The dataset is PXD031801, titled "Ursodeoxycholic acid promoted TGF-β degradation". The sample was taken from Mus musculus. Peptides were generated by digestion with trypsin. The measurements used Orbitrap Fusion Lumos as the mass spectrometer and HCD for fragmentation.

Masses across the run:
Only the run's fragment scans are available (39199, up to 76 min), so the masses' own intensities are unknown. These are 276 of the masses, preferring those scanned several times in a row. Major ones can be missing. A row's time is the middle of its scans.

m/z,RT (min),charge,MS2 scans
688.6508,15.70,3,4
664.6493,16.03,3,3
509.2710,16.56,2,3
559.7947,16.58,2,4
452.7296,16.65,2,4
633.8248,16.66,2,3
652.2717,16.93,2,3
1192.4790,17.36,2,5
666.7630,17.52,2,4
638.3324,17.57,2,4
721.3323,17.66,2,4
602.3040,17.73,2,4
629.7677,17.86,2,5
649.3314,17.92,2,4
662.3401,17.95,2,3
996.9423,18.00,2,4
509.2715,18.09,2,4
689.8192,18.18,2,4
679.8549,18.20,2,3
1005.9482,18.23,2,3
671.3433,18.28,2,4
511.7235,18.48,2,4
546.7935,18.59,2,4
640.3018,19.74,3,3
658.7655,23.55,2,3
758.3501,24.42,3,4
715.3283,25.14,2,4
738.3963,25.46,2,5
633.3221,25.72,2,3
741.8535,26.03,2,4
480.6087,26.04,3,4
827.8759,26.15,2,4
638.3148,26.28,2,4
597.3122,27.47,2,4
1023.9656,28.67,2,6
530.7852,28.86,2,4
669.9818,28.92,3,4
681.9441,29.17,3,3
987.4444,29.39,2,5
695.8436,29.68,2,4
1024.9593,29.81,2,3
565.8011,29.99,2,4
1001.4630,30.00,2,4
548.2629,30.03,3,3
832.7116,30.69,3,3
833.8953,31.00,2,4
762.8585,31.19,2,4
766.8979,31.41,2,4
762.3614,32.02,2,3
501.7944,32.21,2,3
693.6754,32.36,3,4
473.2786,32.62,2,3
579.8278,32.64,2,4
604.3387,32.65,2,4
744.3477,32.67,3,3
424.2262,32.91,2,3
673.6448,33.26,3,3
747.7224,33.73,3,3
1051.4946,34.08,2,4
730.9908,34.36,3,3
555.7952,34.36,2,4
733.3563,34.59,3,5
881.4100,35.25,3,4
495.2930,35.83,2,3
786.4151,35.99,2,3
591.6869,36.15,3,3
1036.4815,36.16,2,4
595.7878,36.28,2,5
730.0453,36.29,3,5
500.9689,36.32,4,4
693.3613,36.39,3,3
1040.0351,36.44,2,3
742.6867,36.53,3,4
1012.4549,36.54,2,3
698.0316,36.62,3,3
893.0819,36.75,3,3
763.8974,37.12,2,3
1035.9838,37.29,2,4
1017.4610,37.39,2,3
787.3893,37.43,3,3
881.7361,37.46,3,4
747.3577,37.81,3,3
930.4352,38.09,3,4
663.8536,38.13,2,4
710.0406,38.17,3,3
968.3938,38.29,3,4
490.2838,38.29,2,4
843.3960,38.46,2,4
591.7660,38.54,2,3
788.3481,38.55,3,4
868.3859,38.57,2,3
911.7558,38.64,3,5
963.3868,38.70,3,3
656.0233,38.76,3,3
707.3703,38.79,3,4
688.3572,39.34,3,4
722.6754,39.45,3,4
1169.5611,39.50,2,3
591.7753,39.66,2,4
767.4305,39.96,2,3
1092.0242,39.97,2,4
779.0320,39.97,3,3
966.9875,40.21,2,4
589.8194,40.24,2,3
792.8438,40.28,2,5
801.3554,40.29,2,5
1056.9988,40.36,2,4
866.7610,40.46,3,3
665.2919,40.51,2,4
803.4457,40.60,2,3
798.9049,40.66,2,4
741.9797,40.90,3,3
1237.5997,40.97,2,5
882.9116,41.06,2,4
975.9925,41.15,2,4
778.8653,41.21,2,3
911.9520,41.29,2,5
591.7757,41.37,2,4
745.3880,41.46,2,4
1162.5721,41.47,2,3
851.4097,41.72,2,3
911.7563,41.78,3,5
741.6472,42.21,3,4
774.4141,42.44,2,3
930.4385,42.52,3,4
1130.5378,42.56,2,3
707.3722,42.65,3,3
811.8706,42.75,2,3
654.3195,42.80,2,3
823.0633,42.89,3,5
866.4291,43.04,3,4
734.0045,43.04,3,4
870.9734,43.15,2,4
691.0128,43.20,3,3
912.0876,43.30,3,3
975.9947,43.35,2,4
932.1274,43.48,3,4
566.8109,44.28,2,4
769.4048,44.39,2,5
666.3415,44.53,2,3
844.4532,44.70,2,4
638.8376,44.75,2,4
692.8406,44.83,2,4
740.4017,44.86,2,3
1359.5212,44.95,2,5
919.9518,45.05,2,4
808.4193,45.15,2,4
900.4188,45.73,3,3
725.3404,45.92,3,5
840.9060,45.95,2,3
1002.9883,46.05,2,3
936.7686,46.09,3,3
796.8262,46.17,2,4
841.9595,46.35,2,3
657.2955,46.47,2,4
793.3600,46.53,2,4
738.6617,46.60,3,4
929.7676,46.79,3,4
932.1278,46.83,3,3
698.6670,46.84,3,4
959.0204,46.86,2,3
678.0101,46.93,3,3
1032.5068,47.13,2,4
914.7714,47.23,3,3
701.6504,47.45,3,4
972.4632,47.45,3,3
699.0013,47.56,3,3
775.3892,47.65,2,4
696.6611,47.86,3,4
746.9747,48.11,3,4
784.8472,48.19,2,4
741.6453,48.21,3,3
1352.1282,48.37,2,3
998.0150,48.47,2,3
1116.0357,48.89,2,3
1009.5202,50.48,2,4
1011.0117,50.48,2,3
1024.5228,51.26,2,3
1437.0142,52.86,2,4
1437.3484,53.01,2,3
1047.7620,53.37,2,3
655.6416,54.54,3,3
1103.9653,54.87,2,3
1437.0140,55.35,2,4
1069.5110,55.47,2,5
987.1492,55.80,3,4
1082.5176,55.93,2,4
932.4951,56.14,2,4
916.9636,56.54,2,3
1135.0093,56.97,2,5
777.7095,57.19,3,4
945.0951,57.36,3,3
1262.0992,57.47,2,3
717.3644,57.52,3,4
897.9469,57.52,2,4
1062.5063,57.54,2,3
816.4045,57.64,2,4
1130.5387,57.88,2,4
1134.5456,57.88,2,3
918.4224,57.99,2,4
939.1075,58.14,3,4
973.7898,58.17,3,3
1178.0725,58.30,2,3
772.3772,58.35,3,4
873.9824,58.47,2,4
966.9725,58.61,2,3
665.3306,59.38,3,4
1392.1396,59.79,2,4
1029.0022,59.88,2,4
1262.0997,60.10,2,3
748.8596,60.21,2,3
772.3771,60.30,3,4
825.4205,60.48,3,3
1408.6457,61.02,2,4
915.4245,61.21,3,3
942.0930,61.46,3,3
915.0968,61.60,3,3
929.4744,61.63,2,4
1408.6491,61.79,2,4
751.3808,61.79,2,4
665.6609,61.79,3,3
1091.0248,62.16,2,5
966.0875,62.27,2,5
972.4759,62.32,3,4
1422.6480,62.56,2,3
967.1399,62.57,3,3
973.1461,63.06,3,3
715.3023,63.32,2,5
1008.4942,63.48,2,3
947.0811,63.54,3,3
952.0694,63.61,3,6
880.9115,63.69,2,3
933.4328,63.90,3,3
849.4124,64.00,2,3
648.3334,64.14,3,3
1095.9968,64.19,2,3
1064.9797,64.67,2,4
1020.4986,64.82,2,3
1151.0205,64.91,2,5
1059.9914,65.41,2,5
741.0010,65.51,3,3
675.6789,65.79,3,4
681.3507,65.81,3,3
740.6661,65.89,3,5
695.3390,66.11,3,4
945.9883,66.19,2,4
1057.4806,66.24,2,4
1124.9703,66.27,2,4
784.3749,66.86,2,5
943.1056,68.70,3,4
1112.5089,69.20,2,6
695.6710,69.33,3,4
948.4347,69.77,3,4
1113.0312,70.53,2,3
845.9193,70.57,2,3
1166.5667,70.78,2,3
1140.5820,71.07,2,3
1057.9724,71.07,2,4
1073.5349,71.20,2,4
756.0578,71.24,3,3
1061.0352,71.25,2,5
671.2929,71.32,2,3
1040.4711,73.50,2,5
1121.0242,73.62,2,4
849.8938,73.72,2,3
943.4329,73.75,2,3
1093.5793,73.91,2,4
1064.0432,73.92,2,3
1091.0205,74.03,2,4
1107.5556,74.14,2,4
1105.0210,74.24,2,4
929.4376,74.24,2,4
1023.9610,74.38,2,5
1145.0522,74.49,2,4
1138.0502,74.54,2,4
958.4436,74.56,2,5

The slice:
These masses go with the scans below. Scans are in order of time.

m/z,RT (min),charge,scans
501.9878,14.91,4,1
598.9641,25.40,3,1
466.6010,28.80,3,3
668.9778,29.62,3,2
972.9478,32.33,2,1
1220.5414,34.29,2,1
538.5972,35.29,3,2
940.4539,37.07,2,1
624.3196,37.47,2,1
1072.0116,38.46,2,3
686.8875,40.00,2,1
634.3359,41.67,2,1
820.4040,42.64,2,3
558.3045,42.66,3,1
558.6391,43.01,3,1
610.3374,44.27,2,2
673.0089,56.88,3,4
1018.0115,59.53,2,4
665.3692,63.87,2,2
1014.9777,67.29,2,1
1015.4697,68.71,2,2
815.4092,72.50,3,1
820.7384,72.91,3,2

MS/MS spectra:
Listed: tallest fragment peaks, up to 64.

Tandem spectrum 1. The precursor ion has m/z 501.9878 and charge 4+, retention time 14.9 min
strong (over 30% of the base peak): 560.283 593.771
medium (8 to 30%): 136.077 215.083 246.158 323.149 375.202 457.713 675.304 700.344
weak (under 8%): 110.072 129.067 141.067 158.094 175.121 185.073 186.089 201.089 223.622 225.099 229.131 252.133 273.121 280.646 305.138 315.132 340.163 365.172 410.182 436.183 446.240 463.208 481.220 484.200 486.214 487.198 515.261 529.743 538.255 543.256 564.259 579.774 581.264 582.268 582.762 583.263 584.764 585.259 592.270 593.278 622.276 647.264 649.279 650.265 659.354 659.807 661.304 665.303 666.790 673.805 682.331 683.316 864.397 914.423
Ion assignments: no ion series assigned
Assignment: none found

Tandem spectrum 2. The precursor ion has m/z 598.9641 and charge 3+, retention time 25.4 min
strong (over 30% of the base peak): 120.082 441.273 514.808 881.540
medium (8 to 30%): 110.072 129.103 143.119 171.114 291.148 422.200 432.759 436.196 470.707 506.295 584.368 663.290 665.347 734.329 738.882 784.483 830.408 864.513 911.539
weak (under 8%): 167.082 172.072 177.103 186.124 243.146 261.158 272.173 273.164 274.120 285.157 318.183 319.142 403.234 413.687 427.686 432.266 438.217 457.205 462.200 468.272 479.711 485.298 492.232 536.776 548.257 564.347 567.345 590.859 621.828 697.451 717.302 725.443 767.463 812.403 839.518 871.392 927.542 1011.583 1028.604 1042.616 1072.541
Ion assignments:
mz,ion
120.082,imm F
129.103,y(1)-H2O
172.072,b(3)
243.146,y(2)-H2O
261.158,y(2)
291.148,a(4)
319.142,b(4)
403.234,y(4)
536.776,y(11)^2
621.828,y(13)^2
665.347,y(14)^2
738.882,y(15)^2
812.403,y(16)^2
830.408,y(8)
1072.541,y(11)
Assignment: GGGFFSGLGGKPSQDAANK
Match probability: 90%

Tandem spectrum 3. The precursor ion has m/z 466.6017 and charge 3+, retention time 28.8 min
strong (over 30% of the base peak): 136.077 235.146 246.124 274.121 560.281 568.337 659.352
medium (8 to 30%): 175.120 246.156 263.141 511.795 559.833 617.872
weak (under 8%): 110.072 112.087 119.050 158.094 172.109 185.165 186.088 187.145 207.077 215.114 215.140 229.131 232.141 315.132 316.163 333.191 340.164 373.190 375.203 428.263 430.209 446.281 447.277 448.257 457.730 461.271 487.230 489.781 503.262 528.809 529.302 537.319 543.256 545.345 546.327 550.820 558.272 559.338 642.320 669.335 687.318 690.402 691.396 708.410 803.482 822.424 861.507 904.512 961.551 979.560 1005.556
Ion assignments: no ion series assigned
Assignment: not identified

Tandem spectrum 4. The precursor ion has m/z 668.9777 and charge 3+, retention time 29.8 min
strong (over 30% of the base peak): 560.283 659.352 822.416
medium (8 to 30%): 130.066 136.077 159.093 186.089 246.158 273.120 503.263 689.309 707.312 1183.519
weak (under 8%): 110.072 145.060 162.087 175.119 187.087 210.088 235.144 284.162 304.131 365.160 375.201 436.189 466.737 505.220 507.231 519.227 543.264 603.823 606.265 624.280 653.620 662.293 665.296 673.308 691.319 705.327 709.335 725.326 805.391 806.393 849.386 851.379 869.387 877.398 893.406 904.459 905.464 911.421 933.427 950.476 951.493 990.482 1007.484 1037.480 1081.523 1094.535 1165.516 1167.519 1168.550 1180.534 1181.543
Ion assignments:
mz,ion
110.072,imm H
136.077,imm Y
145.060,internal SG
159.093,imm W
175.119,y(1)
186.089,internal GQ
210.088,b(2)-H2O
246.158,y(2)
273.120,internal SGQ
304.131,b(6)-NH3^2
365.160,b(3)
375.201,y(3)
436.189,internal SGQY
466.737,y(9)-H2O^2
503.263,y(5)
505.220,b(5)-H2O
519.227,b(10)-H2O^2
560.283,y(6)
606.265,b(6)-H2O
624.280,b(6)
659.352,y(7)
707.312,b(7)-H2O
725.326,b(7)
805.391,y(8)-NH3
822.416,y(8)
950.476,y(9)
1094.535,y(11)
1165.516,b(11)-H2O
1183.519,b(11)
Assignment: (+42.01)-NAHSATTWSGQYVGGAEAR
Match probability: 85%
Alternatives: something else (confidence 15%)

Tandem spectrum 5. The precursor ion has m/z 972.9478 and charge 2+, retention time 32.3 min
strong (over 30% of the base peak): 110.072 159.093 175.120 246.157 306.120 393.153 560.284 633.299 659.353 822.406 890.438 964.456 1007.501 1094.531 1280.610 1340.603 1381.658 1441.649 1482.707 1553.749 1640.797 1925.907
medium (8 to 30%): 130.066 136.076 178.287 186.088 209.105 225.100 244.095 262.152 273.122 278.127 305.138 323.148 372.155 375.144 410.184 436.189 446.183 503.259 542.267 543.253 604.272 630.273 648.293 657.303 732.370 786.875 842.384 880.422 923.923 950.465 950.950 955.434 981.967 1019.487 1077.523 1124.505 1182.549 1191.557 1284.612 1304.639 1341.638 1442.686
Compared with scan 4, this peptide measures about 60.03 Da lighter. The peaks in common include scan 4's y(1), y(2), y(5), y(6), y(7), y(8), y(9) and y(11).
Ion assignments:
mz,ion
110.072,imm H
136.076,imm Y
159.093,imm W
175.120,y(1)
186.088,b(2)
209.105,internal AH
246.157,y(2)
273.122,internal SGQ
278.127,internal AHS(-18.01)
305.138,b(3)-H2O
306.120,b(3)-NH3
323.148,b(3)
375.144,b(4)-NH3
436.189,internal SGQY
446.183,b(5)-NH3
503.259,y(5)
542.267,y(6)-H2O
543.253,y(6)-NH3
560.284,y(6)
659.353,y(7)
822.406,y(8)
880.422,y(17)^2
950.465,y(9)
964.456,parent-NH3^2
1007.501,y(10)
1094.531,y(11)
1280.610,y(12)
1381.658,y(13)
1482.707,y(14)
1553.749,y(15)
Assignment: NAHS(-18.01)ATTWSGQYVGGAEAR
Match probability: 85%
Alternatives: something else (confidence 15%)

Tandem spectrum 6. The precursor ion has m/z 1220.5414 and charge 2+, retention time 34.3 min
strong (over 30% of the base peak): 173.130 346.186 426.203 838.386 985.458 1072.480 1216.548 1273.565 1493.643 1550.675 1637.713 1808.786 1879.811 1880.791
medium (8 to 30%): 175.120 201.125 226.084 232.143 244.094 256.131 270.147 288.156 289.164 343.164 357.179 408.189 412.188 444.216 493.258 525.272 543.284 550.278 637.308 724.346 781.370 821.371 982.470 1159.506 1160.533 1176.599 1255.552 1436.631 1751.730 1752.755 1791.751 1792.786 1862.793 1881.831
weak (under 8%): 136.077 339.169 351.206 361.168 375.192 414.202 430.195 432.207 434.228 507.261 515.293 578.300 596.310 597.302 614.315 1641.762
Ion assignments:
mz,ion
136.077,imm Y
173.130,a(2)
175.120,y(1)
201.125,b(2)
232.143,y(2)
270.147,b(3)-H2O
288.156,b(3)
289.164,y(3)
346.186,y(4)
357.179,b(4)-H2O
375.192,b(4)
444.216,b(5)-H2O
493.258,y(5)
543.284,b(6)-H2O
550.278,y(6)
614.315,b(7)-H2O
637.308,y(7)
724.346,y(8)
781.370,y(9)
821.371,y(10)-NH3
838.386,y(10)
985.458,y(11)
1072.480,y(12)
1159.506,y(13)
1216.548,y(14)
1255.552,y(15)-H2O
1273.565,y(15)
1436.631,y(16)
1493.643,y(17)
1550.675,y(18)
1637.713,y(19)
1751.730,y(20)
1791.751,y(21)-NH3
1808.786,y(21)
1862.793,y(22)-NH3
1879.811,y(22)
Assignment: SISSSVAGNSGGYGGSSFGGSSGFGGGR
Match probability: 99%

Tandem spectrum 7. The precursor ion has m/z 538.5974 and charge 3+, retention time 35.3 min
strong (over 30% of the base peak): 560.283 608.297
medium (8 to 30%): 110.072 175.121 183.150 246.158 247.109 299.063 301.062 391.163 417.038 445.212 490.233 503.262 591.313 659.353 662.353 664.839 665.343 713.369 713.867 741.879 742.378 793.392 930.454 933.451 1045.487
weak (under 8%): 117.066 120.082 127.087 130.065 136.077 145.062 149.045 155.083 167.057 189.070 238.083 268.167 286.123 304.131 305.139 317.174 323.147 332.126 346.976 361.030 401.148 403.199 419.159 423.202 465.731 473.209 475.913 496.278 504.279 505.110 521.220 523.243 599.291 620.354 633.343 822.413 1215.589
Ion assignments:
mz,ion
110.072,imm H
175.121,y(1)
189.070,b(2)
268.167,internal GPL
286.123,b(3)
423.202,internal GLDH
465.731,y(8)^2
475.913,y(13)^3
496.278,internal PLGLD
504.279,y(4)
523.243,y(9)^2
591.313,y(5)
599.291,y(11)-H2O^2
608.297,y(11)^2
633.343,internal PLGLDH
662.353,y(6)
664.839,y(12)^2
665.343,y(12)^2 13C
713.369,y(13)^2
713.867,y(13)^2 13C
741.879,y(14)^2
742.378,y(14)^2 13C
793.392,y(7)
930.454,y(8)
1045.487,y(9)
1215.589,y(11)
Assignment: MGPLGLDHMASSIER
Match probability: 99%

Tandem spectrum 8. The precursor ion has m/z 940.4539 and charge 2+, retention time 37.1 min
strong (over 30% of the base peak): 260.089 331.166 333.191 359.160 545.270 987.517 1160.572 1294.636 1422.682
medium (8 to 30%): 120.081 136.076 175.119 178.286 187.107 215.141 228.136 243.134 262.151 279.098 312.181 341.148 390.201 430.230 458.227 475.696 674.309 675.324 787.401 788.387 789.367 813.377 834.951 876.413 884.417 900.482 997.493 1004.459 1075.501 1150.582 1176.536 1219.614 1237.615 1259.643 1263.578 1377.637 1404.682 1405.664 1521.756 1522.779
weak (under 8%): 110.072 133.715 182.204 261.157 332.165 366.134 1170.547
Ion assignments:
mz,ion
110.072,imm H
120.081,imm F
136.076,imm Y
175.119,y(1)
215.141,a(2)
243.134,b(2)
312.181,y(2)
390.201,b(3)
675.324,y(5)
787.401,b(7)-H2O
788.387,b(7)-NH3
789.367,y(7)
876.413,y(8)
1004.459,y(10)
1075.501,y(11)
1176.536,y(12)
1263.578,y(13)
1377.637,y(14)
1422.682,b(15)-NH3
Assignment: ELFLNSTAGASGGAYEHR
Match probability: 99%

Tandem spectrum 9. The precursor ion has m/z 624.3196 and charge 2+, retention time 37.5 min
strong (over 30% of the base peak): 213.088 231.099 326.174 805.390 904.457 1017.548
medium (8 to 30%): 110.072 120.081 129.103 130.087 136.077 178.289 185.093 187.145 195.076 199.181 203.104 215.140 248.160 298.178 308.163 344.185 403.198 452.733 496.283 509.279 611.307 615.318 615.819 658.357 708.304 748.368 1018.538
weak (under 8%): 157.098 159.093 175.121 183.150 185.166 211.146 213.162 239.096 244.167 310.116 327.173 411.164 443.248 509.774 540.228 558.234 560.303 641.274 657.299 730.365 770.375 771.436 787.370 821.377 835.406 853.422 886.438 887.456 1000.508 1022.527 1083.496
Ion assignments:
mz,ion
110.072,imm H
120.081,imm F
129.103,y(1)-H2O
130.087,y(1)-NH3
157.098,internal VG
185.166,internal LV-CO
187.145,internal TL-CO
203.104,a(2)
213.088,b(2)-H2O
213.162,internal LV
215.140,internal TL
231.099,b(2)
248.160,y(2)
310.116,internal GHD
326.174,b(3)-H2O
344.185,b(3)
403.198,y(7)^2
411.164,internal GHDT
443.248,b(4)
452.733,y(8)^2
496.283,y(4)
509.279,y(9)^2
611.307,y(5)
615.318,parent-H2O^2
615.819,parent-NH3^2
730.365,y(6)-H2O
748.368,y(6)
787.370,y(7)-H2O
805.390,y(7)
835.406,b(8)-H2O
853.422,b(8)
886.438,y(8)-H2O
904.457,y(8)
1000.508,y(9)-NH3
1017.548,y(9)
Assignment: (+42.01)-STLVGHDTFTK
Match probability: 85%
Alternatives: something else (confidence 15%)

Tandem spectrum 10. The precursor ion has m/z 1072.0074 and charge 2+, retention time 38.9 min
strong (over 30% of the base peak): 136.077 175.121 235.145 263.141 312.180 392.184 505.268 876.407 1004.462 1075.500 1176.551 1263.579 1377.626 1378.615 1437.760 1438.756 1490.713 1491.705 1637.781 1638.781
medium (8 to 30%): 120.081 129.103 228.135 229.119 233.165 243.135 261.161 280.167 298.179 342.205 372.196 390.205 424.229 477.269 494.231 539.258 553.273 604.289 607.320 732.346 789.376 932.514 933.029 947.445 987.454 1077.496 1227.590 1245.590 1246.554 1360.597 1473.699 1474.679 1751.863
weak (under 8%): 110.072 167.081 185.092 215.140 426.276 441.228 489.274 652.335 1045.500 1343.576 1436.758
Relative to scan 8, this peptide measures about 263.11 Da heavier. The peaks in common include that scan's y(1), y(2), y(7), y(8), y(10), y(11), y(12) and y(13).
Ion assignments:
mz,ion
110.072,imm H
120.081,imm F
136.077,imm Y
175.121,y(1)
215.140,internal EL-CO
229.119,internal VE
233.165,internal LF-CO
235.145,a(2)
243.135,internal EL
261.161,internal LF
263.141,b(2)
312.180,y(2)
342.205,internal VEL
372.196,internal ELF-H2O
390.205,internal ELF
392.184,b(3)
441.228,y(3)
489.274,internal VELF
494.231,y(10)-NH3^2
505.268,b(4)
604.289,y(4)
652.335,b(5)
732.346,y(6)
789.376,y(7)
876.407,y(8)
947.445,y(9)
987.454,y(10)-NH3
1004.462,y(10)
1075.500,y(11)
1176.551,y(12)
1245.590,y(13)-H2O
1246.554,y(13)-NH3
1263.579,y(13)
1360.597,y(14)-H2O
1378.615,y(14)
1473.699,y(15)-H2O
1474.679,y(15)-NH3
1491.705,y(15)
1638.781,y(16)
1751.863,y(17)
Assignment: YVELFLN(+0.98)STAGASGGAYEHR
Match probability: 60%
Alternatives: YVELFLNSTAGASGGAYEHR via the M+1 peak (confidence 30%)
Deamidation and a 13C precursor both add about 1 Da.

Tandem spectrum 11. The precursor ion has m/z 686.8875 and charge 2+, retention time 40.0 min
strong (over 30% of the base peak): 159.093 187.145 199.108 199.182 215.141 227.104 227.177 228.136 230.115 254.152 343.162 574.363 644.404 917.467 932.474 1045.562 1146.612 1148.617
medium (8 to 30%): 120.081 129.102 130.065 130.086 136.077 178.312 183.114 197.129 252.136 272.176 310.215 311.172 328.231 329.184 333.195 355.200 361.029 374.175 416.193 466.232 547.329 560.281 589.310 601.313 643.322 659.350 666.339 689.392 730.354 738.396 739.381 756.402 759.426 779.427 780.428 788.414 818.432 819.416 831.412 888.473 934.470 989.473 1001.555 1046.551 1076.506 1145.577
Ion assignments:
mz,ion
129.102,y(1)-H2O
130.086,y(1)-NH3
199.182,a(2)
227.177,b(2)
310.215,b(3)-H2O
311.172,internal TIN-H2O
328.231,b(3)
329.184,internal TIN
574.363,y(6)
689.392,y(7)
818.432,y(8)
932.474,y(9)
1045.562,y(10)
1146.612,y(11)
Assignment: ILTINEDGSLGLK
Match probability: 99%

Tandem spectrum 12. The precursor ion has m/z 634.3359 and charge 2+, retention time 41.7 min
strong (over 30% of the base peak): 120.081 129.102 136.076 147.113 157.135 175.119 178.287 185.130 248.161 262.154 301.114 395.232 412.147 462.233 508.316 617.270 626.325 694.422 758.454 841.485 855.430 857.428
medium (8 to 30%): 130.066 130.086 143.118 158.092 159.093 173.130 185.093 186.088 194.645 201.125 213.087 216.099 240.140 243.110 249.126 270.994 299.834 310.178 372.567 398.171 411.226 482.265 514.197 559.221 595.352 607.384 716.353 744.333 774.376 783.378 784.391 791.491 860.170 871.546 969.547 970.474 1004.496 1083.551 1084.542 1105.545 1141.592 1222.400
Ion assignments:
mz,ion
129.102,y(1)-H2O
130.086,y(1)-NH3
136.076,imm Y
147.113,y(1)
157.135,a(2)
185.130,b(2)
310.178,y(2)
395.232,b(4)-H2O
411.226,y(3)
482.265,y(4)
595.352,y(5)
855.430,y(7)
970.474,y(8)
1083.551,y(9)
Assignment: LALDMEIATYK
Match probability: 99%
Apparently also in the isolation window: QDGQFSVLFTK/2 at m/z 635.33, with y(2) 248.161, b(3) 301.114, y(4) 508.316, y(5) 607.384, y(6) 694.422, y(7) 841.485, y(8) 969.547, y(10) 1141.592

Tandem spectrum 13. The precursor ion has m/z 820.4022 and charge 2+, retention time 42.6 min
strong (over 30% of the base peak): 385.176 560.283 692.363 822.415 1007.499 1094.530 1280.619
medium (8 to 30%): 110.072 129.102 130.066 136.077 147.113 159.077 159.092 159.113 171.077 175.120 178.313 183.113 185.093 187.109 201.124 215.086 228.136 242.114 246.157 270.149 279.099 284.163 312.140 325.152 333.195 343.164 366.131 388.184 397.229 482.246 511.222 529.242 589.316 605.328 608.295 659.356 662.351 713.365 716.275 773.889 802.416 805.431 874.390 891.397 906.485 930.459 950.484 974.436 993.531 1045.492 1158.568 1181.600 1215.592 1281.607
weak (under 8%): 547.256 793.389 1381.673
Against scan 7, this peptide measures about 26.02 Da heavier. Shared peaks include that scan's y(1), y(6), y(7), y(8), y(9), y(11), y(11)^2 and y(13)^2. Shifted by that mass: scan 7's b(2) to 215.086, b(3) to 312.140.
Ion assignments:
mz,ion
110.072,imm H
175.120,y(1)
215.086,b(2)
312.140,b(3)
482.246,b(5)
608.295,y(11)^2
662.351,y(6)
713.365,y(13)^2
793.389,y(7)
930.459,y(8)
1045.492,y(9)
1158.568,y(10)
1215.592,y(11)
Assignment: (+26.02)-MGPLGLDHMASSIER
Match probability: 80%
Alternatives: something else (confidence 20%)

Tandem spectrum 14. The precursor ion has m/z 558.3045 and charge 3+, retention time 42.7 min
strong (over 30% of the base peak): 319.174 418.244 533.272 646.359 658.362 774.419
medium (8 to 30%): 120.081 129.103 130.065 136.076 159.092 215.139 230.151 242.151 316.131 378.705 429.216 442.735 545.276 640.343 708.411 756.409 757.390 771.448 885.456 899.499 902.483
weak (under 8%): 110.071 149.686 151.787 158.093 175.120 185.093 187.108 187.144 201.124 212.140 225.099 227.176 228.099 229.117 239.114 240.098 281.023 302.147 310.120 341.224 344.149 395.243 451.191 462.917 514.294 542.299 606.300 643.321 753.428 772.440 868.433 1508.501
Ion assignments:
mz,ion
158.093,y(1)-NH3
159.092,imm W
175.120,y(1)
212.140,b(2)-H2O
227.176,internal LL
230.151,b(2)
242.151,internal LQ
302.147,y(3)-NH3
316.131,internal WE
319.174,y(3)
378.705,y(7)-H2O^2
418.244,y(4)
429.216,internal WEL
442.735,y(8)-H2O^2
514.294,b(8)^2
533.272,y(5)
542.299,internal WELL
545.276,b(4)
640.343,b(5)-H2O
646.359,y(6)
658.362,b(5)
753.428,b(6)-H2O
756.409,y(7)-H2O
757.390,y(7)-NH3
771.448,b(6)
774.419,y(7)
885.456,y(8)-NH3
899.499,b(7)
902.483,y(8)
Assignment: TKWELLQQLDVGSR
Match probability: 98%

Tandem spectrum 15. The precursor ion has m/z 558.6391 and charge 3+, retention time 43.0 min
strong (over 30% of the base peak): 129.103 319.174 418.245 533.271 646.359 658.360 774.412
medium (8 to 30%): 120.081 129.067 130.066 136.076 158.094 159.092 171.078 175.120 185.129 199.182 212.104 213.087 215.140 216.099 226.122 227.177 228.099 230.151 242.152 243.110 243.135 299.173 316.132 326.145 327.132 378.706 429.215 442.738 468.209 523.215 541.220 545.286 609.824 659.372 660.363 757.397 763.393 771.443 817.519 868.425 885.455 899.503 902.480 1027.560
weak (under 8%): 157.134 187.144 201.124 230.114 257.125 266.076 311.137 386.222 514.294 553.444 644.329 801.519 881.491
Ion assignments:
mz,ion
158.094,y(1)-NH3
159.092,imm W
175.120,y(1)
199.182,internal LL-CO
215.140,internal EL-CO
227.177,internal LL
230.151,b(2)
242.152,internal LQ
243.135,internal EL
257.125,internal QQ
316.132,internal WE
319.174,y(3)
378.706,y(7)-H2O^2
386.222,b(6)^2
418.245,y(4)
429.215,internal WEL
442.738,y(8)-H2O^2
533.271,y(5)
646.359,y(6)
658.360,b(5)
757.397,y(7)-NH3
771.443,b(6)
774.412,y(7)
881.491,b(7)-H2O
885.455,y(8)-NH3
899.503,b(7)
902.480,y(8)
1027.560,b(8)
Assignment: TKWELLQQLDVGSR via the M+1 peak
Match probability: 99%

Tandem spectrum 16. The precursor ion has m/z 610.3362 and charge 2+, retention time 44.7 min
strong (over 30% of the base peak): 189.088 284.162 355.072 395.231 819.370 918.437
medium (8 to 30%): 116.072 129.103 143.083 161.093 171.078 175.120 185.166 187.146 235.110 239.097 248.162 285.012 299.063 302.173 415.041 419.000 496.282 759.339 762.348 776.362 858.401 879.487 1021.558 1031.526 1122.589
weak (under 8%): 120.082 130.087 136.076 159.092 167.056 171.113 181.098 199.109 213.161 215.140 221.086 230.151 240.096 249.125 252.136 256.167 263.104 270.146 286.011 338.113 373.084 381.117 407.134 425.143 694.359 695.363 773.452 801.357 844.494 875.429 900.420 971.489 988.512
Ion assignments:
mz,ion
120.082,imm F
129.103,y(1)-H2O
130.087,y(1)-NH3
235.110,a(2)
263.104,b(2)
773.452,y(9)
844.494,y(10)
Assignment: DFLAGGVAAAISK
Match probability: 60%
Alternatives: something else (confidence 40%)

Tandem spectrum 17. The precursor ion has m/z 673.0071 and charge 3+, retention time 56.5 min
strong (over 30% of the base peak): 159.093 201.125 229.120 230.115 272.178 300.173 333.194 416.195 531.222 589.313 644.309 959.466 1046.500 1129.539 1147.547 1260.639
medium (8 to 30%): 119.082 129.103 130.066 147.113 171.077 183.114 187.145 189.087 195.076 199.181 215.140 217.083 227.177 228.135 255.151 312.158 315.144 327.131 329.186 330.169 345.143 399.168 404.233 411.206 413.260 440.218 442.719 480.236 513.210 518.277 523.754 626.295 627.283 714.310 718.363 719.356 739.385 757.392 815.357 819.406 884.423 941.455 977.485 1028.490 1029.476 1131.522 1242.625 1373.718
Ion assignments:
mz,ion
129.103,y(1)-H2O
147.113,y(1)
159.093,imm W
171.077,internal TS-H2O
187.145,internal LT-CO
189.087,internal TS
199.181,internal LL-CO
215.140,internal LT
227.177,internal LL
228.135,b(2)
272.178,internal WL-CO
300.173,internal WL
312.158,b(3)-NH3
327.131,internal NTQ(-17.03)
329.186,b(3)
333.194,y(2)
399.168,internal TQ(-17.03)W
404.233,y(3)
411.206,internal Q(-17.03)WL
413.260,internal WLL
440.218,b(4)
480.236,y(9)-H2O^2
513.210,internal NTQ(-17.03)W
518.277,y(4)
523.754,y(10)-H2O^2
589.313,y(5)
626.295,b(5)
718.363,y(6)
739.385,b(6)
819.406,y(7)
959.466,y(9)-H2O
977.485,y(9)
1046.500,y(10)-H2O
1147.547,y(11)-H2O
1260.639,y(12)-H2O
1373.718,y(13)-H2O
Assignment: INTQ(-17.03)WLLTSGTTEANAWK
Match probability: 70%
Alternatives: something else (confidence 30%)

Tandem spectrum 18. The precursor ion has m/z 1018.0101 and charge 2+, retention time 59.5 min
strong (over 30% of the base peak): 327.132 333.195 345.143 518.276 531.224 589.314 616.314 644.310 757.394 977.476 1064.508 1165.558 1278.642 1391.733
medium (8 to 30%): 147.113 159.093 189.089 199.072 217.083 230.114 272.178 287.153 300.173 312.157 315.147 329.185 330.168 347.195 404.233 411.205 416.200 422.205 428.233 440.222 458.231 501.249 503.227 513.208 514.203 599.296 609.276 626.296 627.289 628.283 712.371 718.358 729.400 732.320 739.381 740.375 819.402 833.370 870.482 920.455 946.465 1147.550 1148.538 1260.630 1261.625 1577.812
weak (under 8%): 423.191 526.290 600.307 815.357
Ion assignments:
mz,ion
147.113,y(1)
159.093,imm W
189.089,internal TS
199.072,internal N(+0.98)T-H2O
217.083,internal N(+0.98)T
230.114,internal TQ
272.178,internal WL-CO
287.153,internal QW-CO
300.173,internal WL
312.157,b(3)-H2O
315.147,internal QW
327.132,internal N(+0.98)TQ-H2O
330.168,b(3)
333.195,y(2)
345.143,internal N(+0.98)TQ
404.233,y(3)
428.233,internal QWL
440.222,b(4)-H2O
458.231,b(4)
501.249,y(4)-NH3
518.276,y(4)
531.224,internal N(+0.98)TQW
589.314,y(5)
616.314,a(5)
626.296,b(5)-H2O
627.289,b(5)-NH3
644.310,b(5)
718.358,y(6)
729.400,a(6)
739.381,b(6)-H2O
740.375,b(6)-NH3
757.394,b(6)
819.402,y(7)
870.482,b(7)
920.455,y(8)
977.476,y(9)
1064.508,y(10)
1147.550,y(11)-H2O
1148.538,y(11)-NH3
1165.558,y(11)
1260.630,y(12)-H2O
1261.625,y(12)-NH3
1278.642,y(12)
1391.733,y(13)
1577.812,y(14)
Assignment: IN(+0.98)TQWLLTSGTTEANAWK
Match probability: 98%

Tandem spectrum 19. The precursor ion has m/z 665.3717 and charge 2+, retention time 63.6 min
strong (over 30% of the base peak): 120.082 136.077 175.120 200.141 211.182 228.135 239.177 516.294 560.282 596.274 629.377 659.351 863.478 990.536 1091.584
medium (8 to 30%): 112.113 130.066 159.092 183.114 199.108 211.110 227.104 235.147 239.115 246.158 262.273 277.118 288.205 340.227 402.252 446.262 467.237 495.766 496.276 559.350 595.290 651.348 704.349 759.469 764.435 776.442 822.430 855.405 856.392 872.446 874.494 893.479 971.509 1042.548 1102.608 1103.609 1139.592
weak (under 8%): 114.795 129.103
Ion assignments:
mz,ion
136.077,imm Y
175.120,y(1)
211.182,a(2)
239.177,b(2)
288.205,y(2)
340.227,b(3)
495.766,y(8)^2
651.348,y(5)
764.435,y(6)
893.479,y(7)
990.536,y(8)
1042.548,b(9)
1091.584,y(9)
Assignment: (+26.02)-VLTPELYAELR
Match probability: 80%
Alternatives: something else (confidence 20%)

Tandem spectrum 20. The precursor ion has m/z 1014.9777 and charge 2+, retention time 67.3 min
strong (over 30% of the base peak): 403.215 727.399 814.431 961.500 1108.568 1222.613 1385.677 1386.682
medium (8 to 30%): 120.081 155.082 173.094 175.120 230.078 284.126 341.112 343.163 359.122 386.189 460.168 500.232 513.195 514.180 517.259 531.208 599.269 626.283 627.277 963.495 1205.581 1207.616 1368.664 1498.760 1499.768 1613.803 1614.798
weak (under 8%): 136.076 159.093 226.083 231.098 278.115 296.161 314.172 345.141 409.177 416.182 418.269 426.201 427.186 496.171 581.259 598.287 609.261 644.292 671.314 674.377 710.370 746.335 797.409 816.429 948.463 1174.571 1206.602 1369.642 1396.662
Ion assignments:
mz,ion
120.081,imm F
136.076,imm Y
155.082,b(2)-H2O
173.094,b(2)
175.120,y(1)
230.078,internal ND
231.098,internal TE
278.115,internal YN
284.126,b(3)-H2O
341.112,internal END-H2O
343.163,internal NDI
345.141,internal TEN
359.122,internal END
386.189,y(3)-NH3
403.215,y(3)
416.182,b(4)
460.168,internal TEND
500.232,y(4)-NH3
513.195,b(5)-H2O
514.180,b(5)-NH3
517.259,y(4)
531.208,b(5)
626.283,b(6)-H2O
644.292,b(6)
710.370,y(6)-NH3
727.399,y(6)
797.409,y(7)-NH3
814.431,y(7)
961.500,y(8)
1108.568,y(9)
1205.581,y(10)-NH3
1222.613,y(10)
1385.677,y(11)
1386.682,y(11) 13C
1498.760,y(12)
1499.768,y(12) 13C
1613.803,y(13)
1614.798,y(13) 13C
Assignment: ATENDIYNFFSPLNPMR
Match probability: 99%

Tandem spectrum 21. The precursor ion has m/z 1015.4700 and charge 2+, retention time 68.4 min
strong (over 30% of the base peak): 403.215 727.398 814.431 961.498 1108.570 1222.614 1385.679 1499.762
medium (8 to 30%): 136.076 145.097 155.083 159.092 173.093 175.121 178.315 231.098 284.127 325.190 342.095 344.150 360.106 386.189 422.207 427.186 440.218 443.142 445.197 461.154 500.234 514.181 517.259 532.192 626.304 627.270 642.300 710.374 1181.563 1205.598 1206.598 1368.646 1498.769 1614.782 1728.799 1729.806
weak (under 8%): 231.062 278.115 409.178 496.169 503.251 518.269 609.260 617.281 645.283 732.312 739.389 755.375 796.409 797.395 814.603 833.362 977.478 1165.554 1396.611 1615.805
Relative to scan 20, the neutral mass is about 0.98 Da heavier. The peaks in common include that scan's y(4), y(6), y(7), y(8), y(9), y(10), y(11) and y(12). Moved by the same mass: scan 20's b(5) to 532.192, b(6) to 645.283.
Ion assignments:
mz,ion
136.076,imm Y
145.097,a(2)
155.083,b(2)-H2O
173.093,b(2)
175.121,y(1)
231.062,internal N(+0.98)D
231.098,internal TE
278.115,internal YN
284.127,b(3)-H2O
325.190,internal PLN
342.095,internal EN(+0.98)D-H2O
344.150,internal N(+0.98)DI
360.106,internal EN(+0.98)D
386.189,y(3)-NH3
403.215,y(3)
461.154,internal TEN(+0.98)D
500.234,y(4)-NH3
514.181,b(5)-H2O
517.259,y(4)
532.192,b(5)
617.281,a(6)
627.270,b(6)-H2O
645.283,b(6)
710.374,y(6)-NH3
727.398,y(6)
797.395,y(7)-NH3
814.431,y(7)
961.498,y(8)
1108.570,y(9)
1205.598,y(10)-NH3
1206.598,y(10)-NH3 13C
1222.614,y(10)
1368.646,y(11)-NH3
1385.679,y(11)
1498.769,y(12)
1499.762,y(12) 13C
Assignment: ATEN(+0.98)DIYNFFSPLNPMR
Match probability: 90%

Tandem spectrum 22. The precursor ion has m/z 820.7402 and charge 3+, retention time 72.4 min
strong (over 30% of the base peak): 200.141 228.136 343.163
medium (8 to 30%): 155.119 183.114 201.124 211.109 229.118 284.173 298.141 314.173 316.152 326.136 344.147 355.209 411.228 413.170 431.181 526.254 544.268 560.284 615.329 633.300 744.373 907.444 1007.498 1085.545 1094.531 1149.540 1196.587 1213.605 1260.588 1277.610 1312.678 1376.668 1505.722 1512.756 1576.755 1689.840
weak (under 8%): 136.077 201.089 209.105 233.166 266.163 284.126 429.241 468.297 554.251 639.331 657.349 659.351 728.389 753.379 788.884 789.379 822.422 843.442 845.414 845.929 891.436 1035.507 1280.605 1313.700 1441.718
Ion assignments:
mz,ion
136.077,imm Y
183.114,internal SI-H2O
200.141,a(2)
201.089,internal AE
201.124,internal SI
209.105,internal AH
211.109,b(2)-NH3
228.136,b(2)
229.118,internal LD
266.163,y(2)-H2O
284.173,y(2)
298.141,internal LDS-H2O
314.173,internal IAE
316.152,internal LDS
326.136,b(3)-NH3
343.163,b(3)
344.147,internal DLD
355.209,y(3)
431.181,internal DLDS
468.297,y(4)
554.251,b(5)-NH3
615.329,y(5)
744.373,y(6)
753.379,b(7)-H2O
788.884,y(13)^2
789.379,y(13)^2 13C
843.442,y(7)-CH4SO
845.414,y(14)^2
907.444,y(7)
1035.507,y(8)
1085.545,y(9)-CH4SO
1149.540,y(9)
1213.605,y(10)-CH4SO
1260.588,y(10)-NH3
1277.610,y(10)
1312.678,y(11)-CH4SO
1376.668,y(11)
1441.718,y(12)-CH4SO
1505.722,y(12)
1512.756,y(13)-CH4SO
1576.755,y(13)
1689.840,y(14)
Assignment: NLDLDSIIAEVQNQYEM(+15.99)IAHK
Match probability: 99%

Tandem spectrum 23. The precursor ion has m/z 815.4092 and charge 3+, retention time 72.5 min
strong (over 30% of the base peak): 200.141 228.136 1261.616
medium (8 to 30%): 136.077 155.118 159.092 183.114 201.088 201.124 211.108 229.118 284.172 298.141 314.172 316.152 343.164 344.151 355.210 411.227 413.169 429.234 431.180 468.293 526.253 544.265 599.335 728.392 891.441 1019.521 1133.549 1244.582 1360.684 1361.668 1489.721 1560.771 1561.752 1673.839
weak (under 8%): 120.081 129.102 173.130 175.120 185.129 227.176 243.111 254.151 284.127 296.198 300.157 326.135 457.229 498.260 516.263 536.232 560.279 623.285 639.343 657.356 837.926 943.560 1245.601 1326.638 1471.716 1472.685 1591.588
Relative to scan 22, the neutral mass is about 15.99 Da lighter. The peaks in common include scan 22's b(2), b(3), y(2), y(3) and y(4). Moved by the same mass: that scan's y(5) to 599.335, y(6) to 728.392, y(7) to 891.441, y(8) to 1019.521, y(9) to 1133.549.
Ion assignments:
mz,ion
129.102,y(1)-H2O
136.077,imm Y
173.130,internal SI-CO
183.114,internal SI-H2O
185.129,internal IA
200.141,a(2)
201.088,internal AE
201.124,internal SI
211.108,b(2)-NH3
227.176,internal II
228.136,b(2)
229.118,internal LD
243.111,internal QN
284.172,y(2)
298.141,internal LDS-H2O
300.157,internal AEV
314.172,internal IAE
316.152,internal LDS
326.135,b(3)-NH3
343.164,b(3)
355.210,y(3)
429.234,internal LDSI
431.180,internal DLDS
457.229,internal LDLD
468.293,y(4)
599.335,y(5)
728.392,y(6)
891.441,y(7)
1019.521,y(8)
1133.549,y(9)
1244.582,y(10)-NH3
1261.616,y(10)
1360.684,y(11)
1471.716,y(12)-H2O
1472.685,y(12)-NH3
1489.721,y(12)
1560.771,y(13)
1673.839,y(14)
Assignment: NLDLDSIIAEVQNQYEMIAHK
Match probability: 99%

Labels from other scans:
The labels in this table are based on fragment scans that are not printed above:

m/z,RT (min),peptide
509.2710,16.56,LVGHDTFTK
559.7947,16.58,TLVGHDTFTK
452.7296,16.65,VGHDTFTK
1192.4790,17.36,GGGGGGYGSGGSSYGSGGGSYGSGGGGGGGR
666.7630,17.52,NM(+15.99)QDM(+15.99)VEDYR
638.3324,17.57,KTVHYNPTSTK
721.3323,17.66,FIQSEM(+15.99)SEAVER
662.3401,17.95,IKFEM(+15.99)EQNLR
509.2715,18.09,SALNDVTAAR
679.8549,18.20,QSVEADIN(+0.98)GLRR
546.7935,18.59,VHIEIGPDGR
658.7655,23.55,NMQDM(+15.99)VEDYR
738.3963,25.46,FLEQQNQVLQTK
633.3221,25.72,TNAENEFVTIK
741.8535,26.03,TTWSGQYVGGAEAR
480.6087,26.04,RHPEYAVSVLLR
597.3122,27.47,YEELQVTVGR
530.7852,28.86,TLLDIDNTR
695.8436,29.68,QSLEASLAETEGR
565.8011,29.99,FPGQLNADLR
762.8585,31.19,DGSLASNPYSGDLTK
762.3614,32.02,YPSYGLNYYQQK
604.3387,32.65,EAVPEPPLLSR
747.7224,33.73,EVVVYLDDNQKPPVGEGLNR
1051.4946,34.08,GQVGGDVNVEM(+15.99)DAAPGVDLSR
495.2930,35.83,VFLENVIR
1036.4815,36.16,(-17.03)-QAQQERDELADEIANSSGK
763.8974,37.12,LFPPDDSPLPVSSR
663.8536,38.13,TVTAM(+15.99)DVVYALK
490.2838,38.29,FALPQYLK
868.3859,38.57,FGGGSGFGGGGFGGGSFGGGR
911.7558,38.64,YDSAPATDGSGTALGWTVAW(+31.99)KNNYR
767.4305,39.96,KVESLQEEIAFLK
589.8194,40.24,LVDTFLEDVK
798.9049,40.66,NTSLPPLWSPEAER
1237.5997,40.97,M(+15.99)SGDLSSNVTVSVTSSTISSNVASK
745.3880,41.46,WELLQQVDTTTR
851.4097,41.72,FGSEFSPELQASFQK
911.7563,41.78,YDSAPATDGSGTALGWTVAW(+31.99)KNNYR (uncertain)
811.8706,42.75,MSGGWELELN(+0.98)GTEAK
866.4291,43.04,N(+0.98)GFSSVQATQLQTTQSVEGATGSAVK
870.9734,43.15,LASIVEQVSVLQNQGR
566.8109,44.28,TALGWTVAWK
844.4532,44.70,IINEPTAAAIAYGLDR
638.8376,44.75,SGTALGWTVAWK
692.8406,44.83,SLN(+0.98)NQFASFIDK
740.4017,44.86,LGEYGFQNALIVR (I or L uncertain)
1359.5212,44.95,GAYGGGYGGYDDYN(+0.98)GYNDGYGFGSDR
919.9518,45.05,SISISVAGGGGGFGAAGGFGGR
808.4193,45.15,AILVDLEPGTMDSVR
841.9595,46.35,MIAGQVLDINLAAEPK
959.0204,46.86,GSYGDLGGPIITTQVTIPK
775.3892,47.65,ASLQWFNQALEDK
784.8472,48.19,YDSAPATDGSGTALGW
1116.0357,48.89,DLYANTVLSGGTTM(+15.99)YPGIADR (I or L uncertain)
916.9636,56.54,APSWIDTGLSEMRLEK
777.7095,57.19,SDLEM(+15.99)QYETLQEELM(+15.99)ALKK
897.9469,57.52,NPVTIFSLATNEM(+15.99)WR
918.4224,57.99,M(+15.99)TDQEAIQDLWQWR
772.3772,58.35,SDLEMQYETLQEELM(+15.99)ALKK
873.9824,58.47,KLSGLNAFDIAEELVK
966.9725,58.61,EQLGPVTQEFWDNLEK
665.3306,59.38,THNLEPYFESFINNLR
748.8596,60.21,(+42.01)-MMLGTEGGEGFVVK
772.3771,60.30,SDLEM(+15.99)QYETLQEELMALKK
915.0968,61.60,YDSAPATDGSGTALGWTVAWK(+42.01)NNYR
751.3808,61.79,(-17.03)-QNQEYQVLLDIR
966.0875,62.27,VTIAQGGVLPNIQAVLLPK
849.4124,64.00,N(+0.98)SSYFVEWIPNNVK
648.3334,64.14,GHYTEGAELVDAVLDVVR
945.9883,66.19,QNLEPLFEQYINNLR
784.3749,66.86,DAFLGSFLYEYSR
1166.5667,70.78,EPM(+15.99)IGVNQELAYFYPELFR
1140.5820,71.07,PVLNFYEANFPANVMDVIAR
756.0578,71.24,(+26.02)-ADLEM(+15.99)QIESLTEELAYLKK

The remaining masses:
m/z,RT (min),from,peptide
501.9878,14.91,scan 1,unassigned
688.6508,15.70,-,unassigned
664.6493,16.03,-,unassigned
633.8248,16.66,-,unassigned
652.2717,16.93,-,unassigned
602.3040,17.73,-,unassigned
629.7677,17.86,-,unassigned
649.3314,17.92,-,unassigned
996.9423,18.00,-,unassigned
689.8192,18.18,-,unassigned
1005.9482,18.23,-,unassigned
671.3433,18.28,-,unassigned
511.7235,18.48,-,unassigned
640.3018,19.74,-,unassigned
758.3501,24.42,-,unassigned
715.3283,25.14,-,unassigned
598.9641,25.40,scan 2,GGGFFSGLGGKPSQDAANK
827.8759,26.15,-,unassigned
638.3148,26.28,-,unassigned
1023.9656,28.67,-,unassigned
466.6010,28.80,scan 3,unassigned
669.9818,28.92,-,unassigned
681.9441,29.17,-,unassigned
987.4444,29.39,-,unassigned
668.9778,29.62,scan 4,(+42.01)-NAHSATTWSGQYVGGAEAR
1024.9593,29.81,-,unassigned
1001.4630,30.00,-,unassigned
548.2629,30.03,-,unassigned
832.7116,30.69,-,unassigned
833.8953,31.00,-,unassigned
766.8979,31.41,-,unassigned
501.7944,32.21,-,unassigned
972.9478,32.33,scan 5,NAHS(-18.01)ATTWSGQYVGGAEAR
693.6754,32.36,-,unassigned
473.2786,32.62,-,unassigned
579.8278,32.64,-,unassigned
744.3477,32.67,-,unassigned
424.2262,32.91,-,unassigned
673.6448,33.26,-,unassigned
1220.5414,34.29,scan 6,SISSSVAGNSGGYGGSSFGGSSGFGGGR
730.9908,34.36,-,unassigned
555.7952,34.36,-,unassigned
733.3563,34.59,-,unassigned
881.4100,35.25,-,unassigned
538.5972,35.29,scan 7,MGPLGLDHMASSIER
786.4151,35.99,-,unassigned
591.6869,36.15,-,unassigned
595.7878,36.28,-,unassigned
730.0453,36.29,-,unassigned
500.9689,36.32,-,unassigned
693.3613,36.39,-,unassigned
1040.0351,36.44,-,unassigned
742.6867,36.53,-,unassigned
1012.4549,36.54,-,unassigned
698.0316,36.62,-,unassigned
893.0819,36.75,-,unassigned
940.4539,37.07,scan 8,ELFLNSTAGASGGAYEHR
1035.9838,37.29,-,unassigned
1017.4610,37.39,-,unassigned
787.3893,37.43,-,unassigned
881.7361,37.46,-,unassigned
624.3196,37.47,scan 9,(+42.01)-STLVGHDTFTK
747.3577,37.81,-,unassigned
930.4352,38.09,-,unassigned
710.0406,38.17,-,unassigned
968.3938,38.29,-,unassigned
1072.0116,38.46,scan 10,YVELFLN(+0.98)STAGASGGAYEHR (uncertain)
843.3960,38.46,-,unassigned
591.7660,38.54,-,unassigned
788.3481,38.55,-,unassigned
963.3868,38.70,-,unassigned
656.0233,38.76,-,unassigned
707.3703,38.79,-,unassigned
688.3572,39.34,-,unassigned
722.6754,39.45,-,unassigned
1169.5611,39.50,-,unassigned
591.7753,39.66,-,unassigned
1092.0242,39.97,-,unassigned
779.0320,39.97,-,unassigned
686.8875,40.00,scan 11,ILTINEDGSLGLK
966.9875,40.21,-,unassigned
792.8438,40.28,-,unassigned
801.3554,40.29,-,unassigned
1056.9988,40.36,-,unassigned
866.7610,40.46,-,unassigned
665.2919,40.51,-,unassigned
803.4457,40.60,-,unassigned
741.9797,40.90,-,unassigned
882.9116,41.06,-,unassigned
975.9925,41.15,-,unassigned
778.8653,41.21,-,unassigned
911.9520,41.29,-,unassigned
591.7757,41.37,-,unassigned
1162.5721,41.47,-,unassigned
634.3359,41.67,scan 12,LALDMEIATYK
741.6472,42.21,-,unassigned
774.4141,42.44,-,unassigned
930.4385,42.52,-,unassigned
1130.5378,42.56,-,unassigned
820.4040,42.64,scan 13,(+26.02)-MGPLGLDHMASSIER (uncertain)
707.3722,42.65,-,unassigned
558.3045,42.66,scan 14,TKWELLQQLDVGSR
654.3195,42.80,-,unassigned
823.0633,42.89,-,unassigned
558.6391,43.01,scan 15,TKWELLQQLDVGSR via the M+1 peak
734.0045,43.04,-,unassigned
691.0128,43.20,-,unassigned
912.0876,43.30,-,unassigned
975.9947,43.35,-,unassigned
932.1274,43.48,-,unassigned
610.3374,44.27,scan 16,DFLAGGVAAAISK (uncertain)
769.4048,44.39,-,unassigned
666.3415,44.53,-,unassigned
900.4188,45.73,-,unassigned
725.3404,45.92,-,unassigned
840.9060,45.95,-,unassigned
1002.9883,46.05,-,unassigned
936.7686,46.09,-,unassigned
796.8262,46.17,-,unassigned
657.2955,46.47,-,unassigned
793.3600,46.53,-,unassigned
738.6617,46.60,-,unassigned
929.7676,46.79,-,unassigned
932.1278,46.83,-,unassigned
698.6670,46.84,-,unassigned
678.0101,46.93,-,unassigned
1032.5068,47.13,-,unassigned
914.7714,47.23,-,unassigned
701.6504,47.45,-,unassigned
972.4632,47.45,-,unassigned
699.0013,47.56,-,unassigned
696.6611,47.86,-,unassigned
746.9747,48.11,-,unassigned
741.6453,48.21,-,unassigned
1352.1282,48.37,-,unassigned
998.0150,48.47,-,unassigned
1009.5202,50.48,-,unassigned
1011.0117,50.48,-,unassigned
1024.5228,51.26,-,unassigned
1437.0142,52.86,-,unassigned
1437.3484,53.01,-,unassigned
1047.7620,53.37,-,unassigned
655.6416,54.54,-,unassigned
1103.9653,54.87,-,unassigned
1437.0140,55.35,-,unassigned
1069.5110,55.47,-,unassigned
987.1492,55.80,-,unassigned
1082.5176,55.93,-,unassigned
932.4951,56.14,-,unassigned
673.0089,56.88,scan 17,INTQ(-17.03)WLLTSGTTEANAWK (uncertain)
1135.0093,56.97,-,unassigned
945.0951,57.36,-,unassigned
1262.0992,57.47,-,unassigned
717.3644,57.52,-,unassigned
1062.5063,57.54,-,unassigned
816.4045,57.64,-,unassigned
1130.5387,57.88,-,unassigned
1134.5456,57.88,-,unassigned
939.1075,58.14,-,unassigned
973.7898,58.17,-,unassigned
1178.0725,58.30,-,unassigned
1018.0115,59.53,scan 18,IN(+0.98)TQWLLTSGTTEANAWK
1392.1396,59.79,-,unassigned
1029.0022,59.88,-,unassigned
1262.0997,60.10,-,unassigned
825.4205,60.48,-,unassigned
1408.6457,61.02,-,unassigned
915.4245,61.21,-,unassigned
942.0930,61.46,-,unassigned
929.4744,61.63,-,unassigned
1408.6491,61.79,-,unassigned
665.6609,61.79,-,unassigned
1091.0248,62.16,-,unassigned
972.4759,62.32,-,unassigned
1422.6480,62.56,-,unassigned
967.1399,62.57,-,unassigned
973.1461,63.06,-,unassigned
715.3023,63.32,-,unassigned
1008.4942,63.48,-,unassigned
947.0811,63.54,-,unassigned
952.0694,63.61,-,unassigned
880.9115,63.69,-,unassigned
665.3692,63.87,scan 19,(+26.02)-VLTPELYAELR (uncertain)
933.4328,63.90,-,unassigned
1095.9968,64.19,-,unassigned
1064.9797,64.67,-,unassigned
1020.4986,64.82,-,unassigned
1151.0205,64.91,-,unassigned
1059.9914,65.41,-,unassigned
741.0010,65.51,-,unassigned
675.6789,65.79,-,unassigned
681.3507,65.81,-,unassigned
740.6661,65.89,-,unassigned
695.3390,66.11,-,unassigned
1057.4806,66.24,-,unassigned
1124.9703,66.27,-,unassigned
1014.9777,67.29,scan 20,ATENDIYNFFSPLNPMR
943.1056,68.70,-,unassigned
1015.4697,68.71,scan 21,ATEN(+0.98)DIYNFFSPLNPMR
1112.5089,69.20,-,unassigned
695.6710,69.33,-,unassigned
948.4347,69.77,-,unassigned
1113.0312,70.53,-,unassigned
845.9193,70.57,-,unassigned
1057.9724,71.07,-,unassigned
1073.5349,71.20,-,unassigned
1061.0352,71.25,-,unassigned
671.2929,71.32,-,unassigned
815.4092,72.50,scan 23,NLDLDSIIAEVQNQYEMIAHK
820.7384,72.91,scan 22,NLDLDSIIAEVQNQYEM(+15.99)IAHK
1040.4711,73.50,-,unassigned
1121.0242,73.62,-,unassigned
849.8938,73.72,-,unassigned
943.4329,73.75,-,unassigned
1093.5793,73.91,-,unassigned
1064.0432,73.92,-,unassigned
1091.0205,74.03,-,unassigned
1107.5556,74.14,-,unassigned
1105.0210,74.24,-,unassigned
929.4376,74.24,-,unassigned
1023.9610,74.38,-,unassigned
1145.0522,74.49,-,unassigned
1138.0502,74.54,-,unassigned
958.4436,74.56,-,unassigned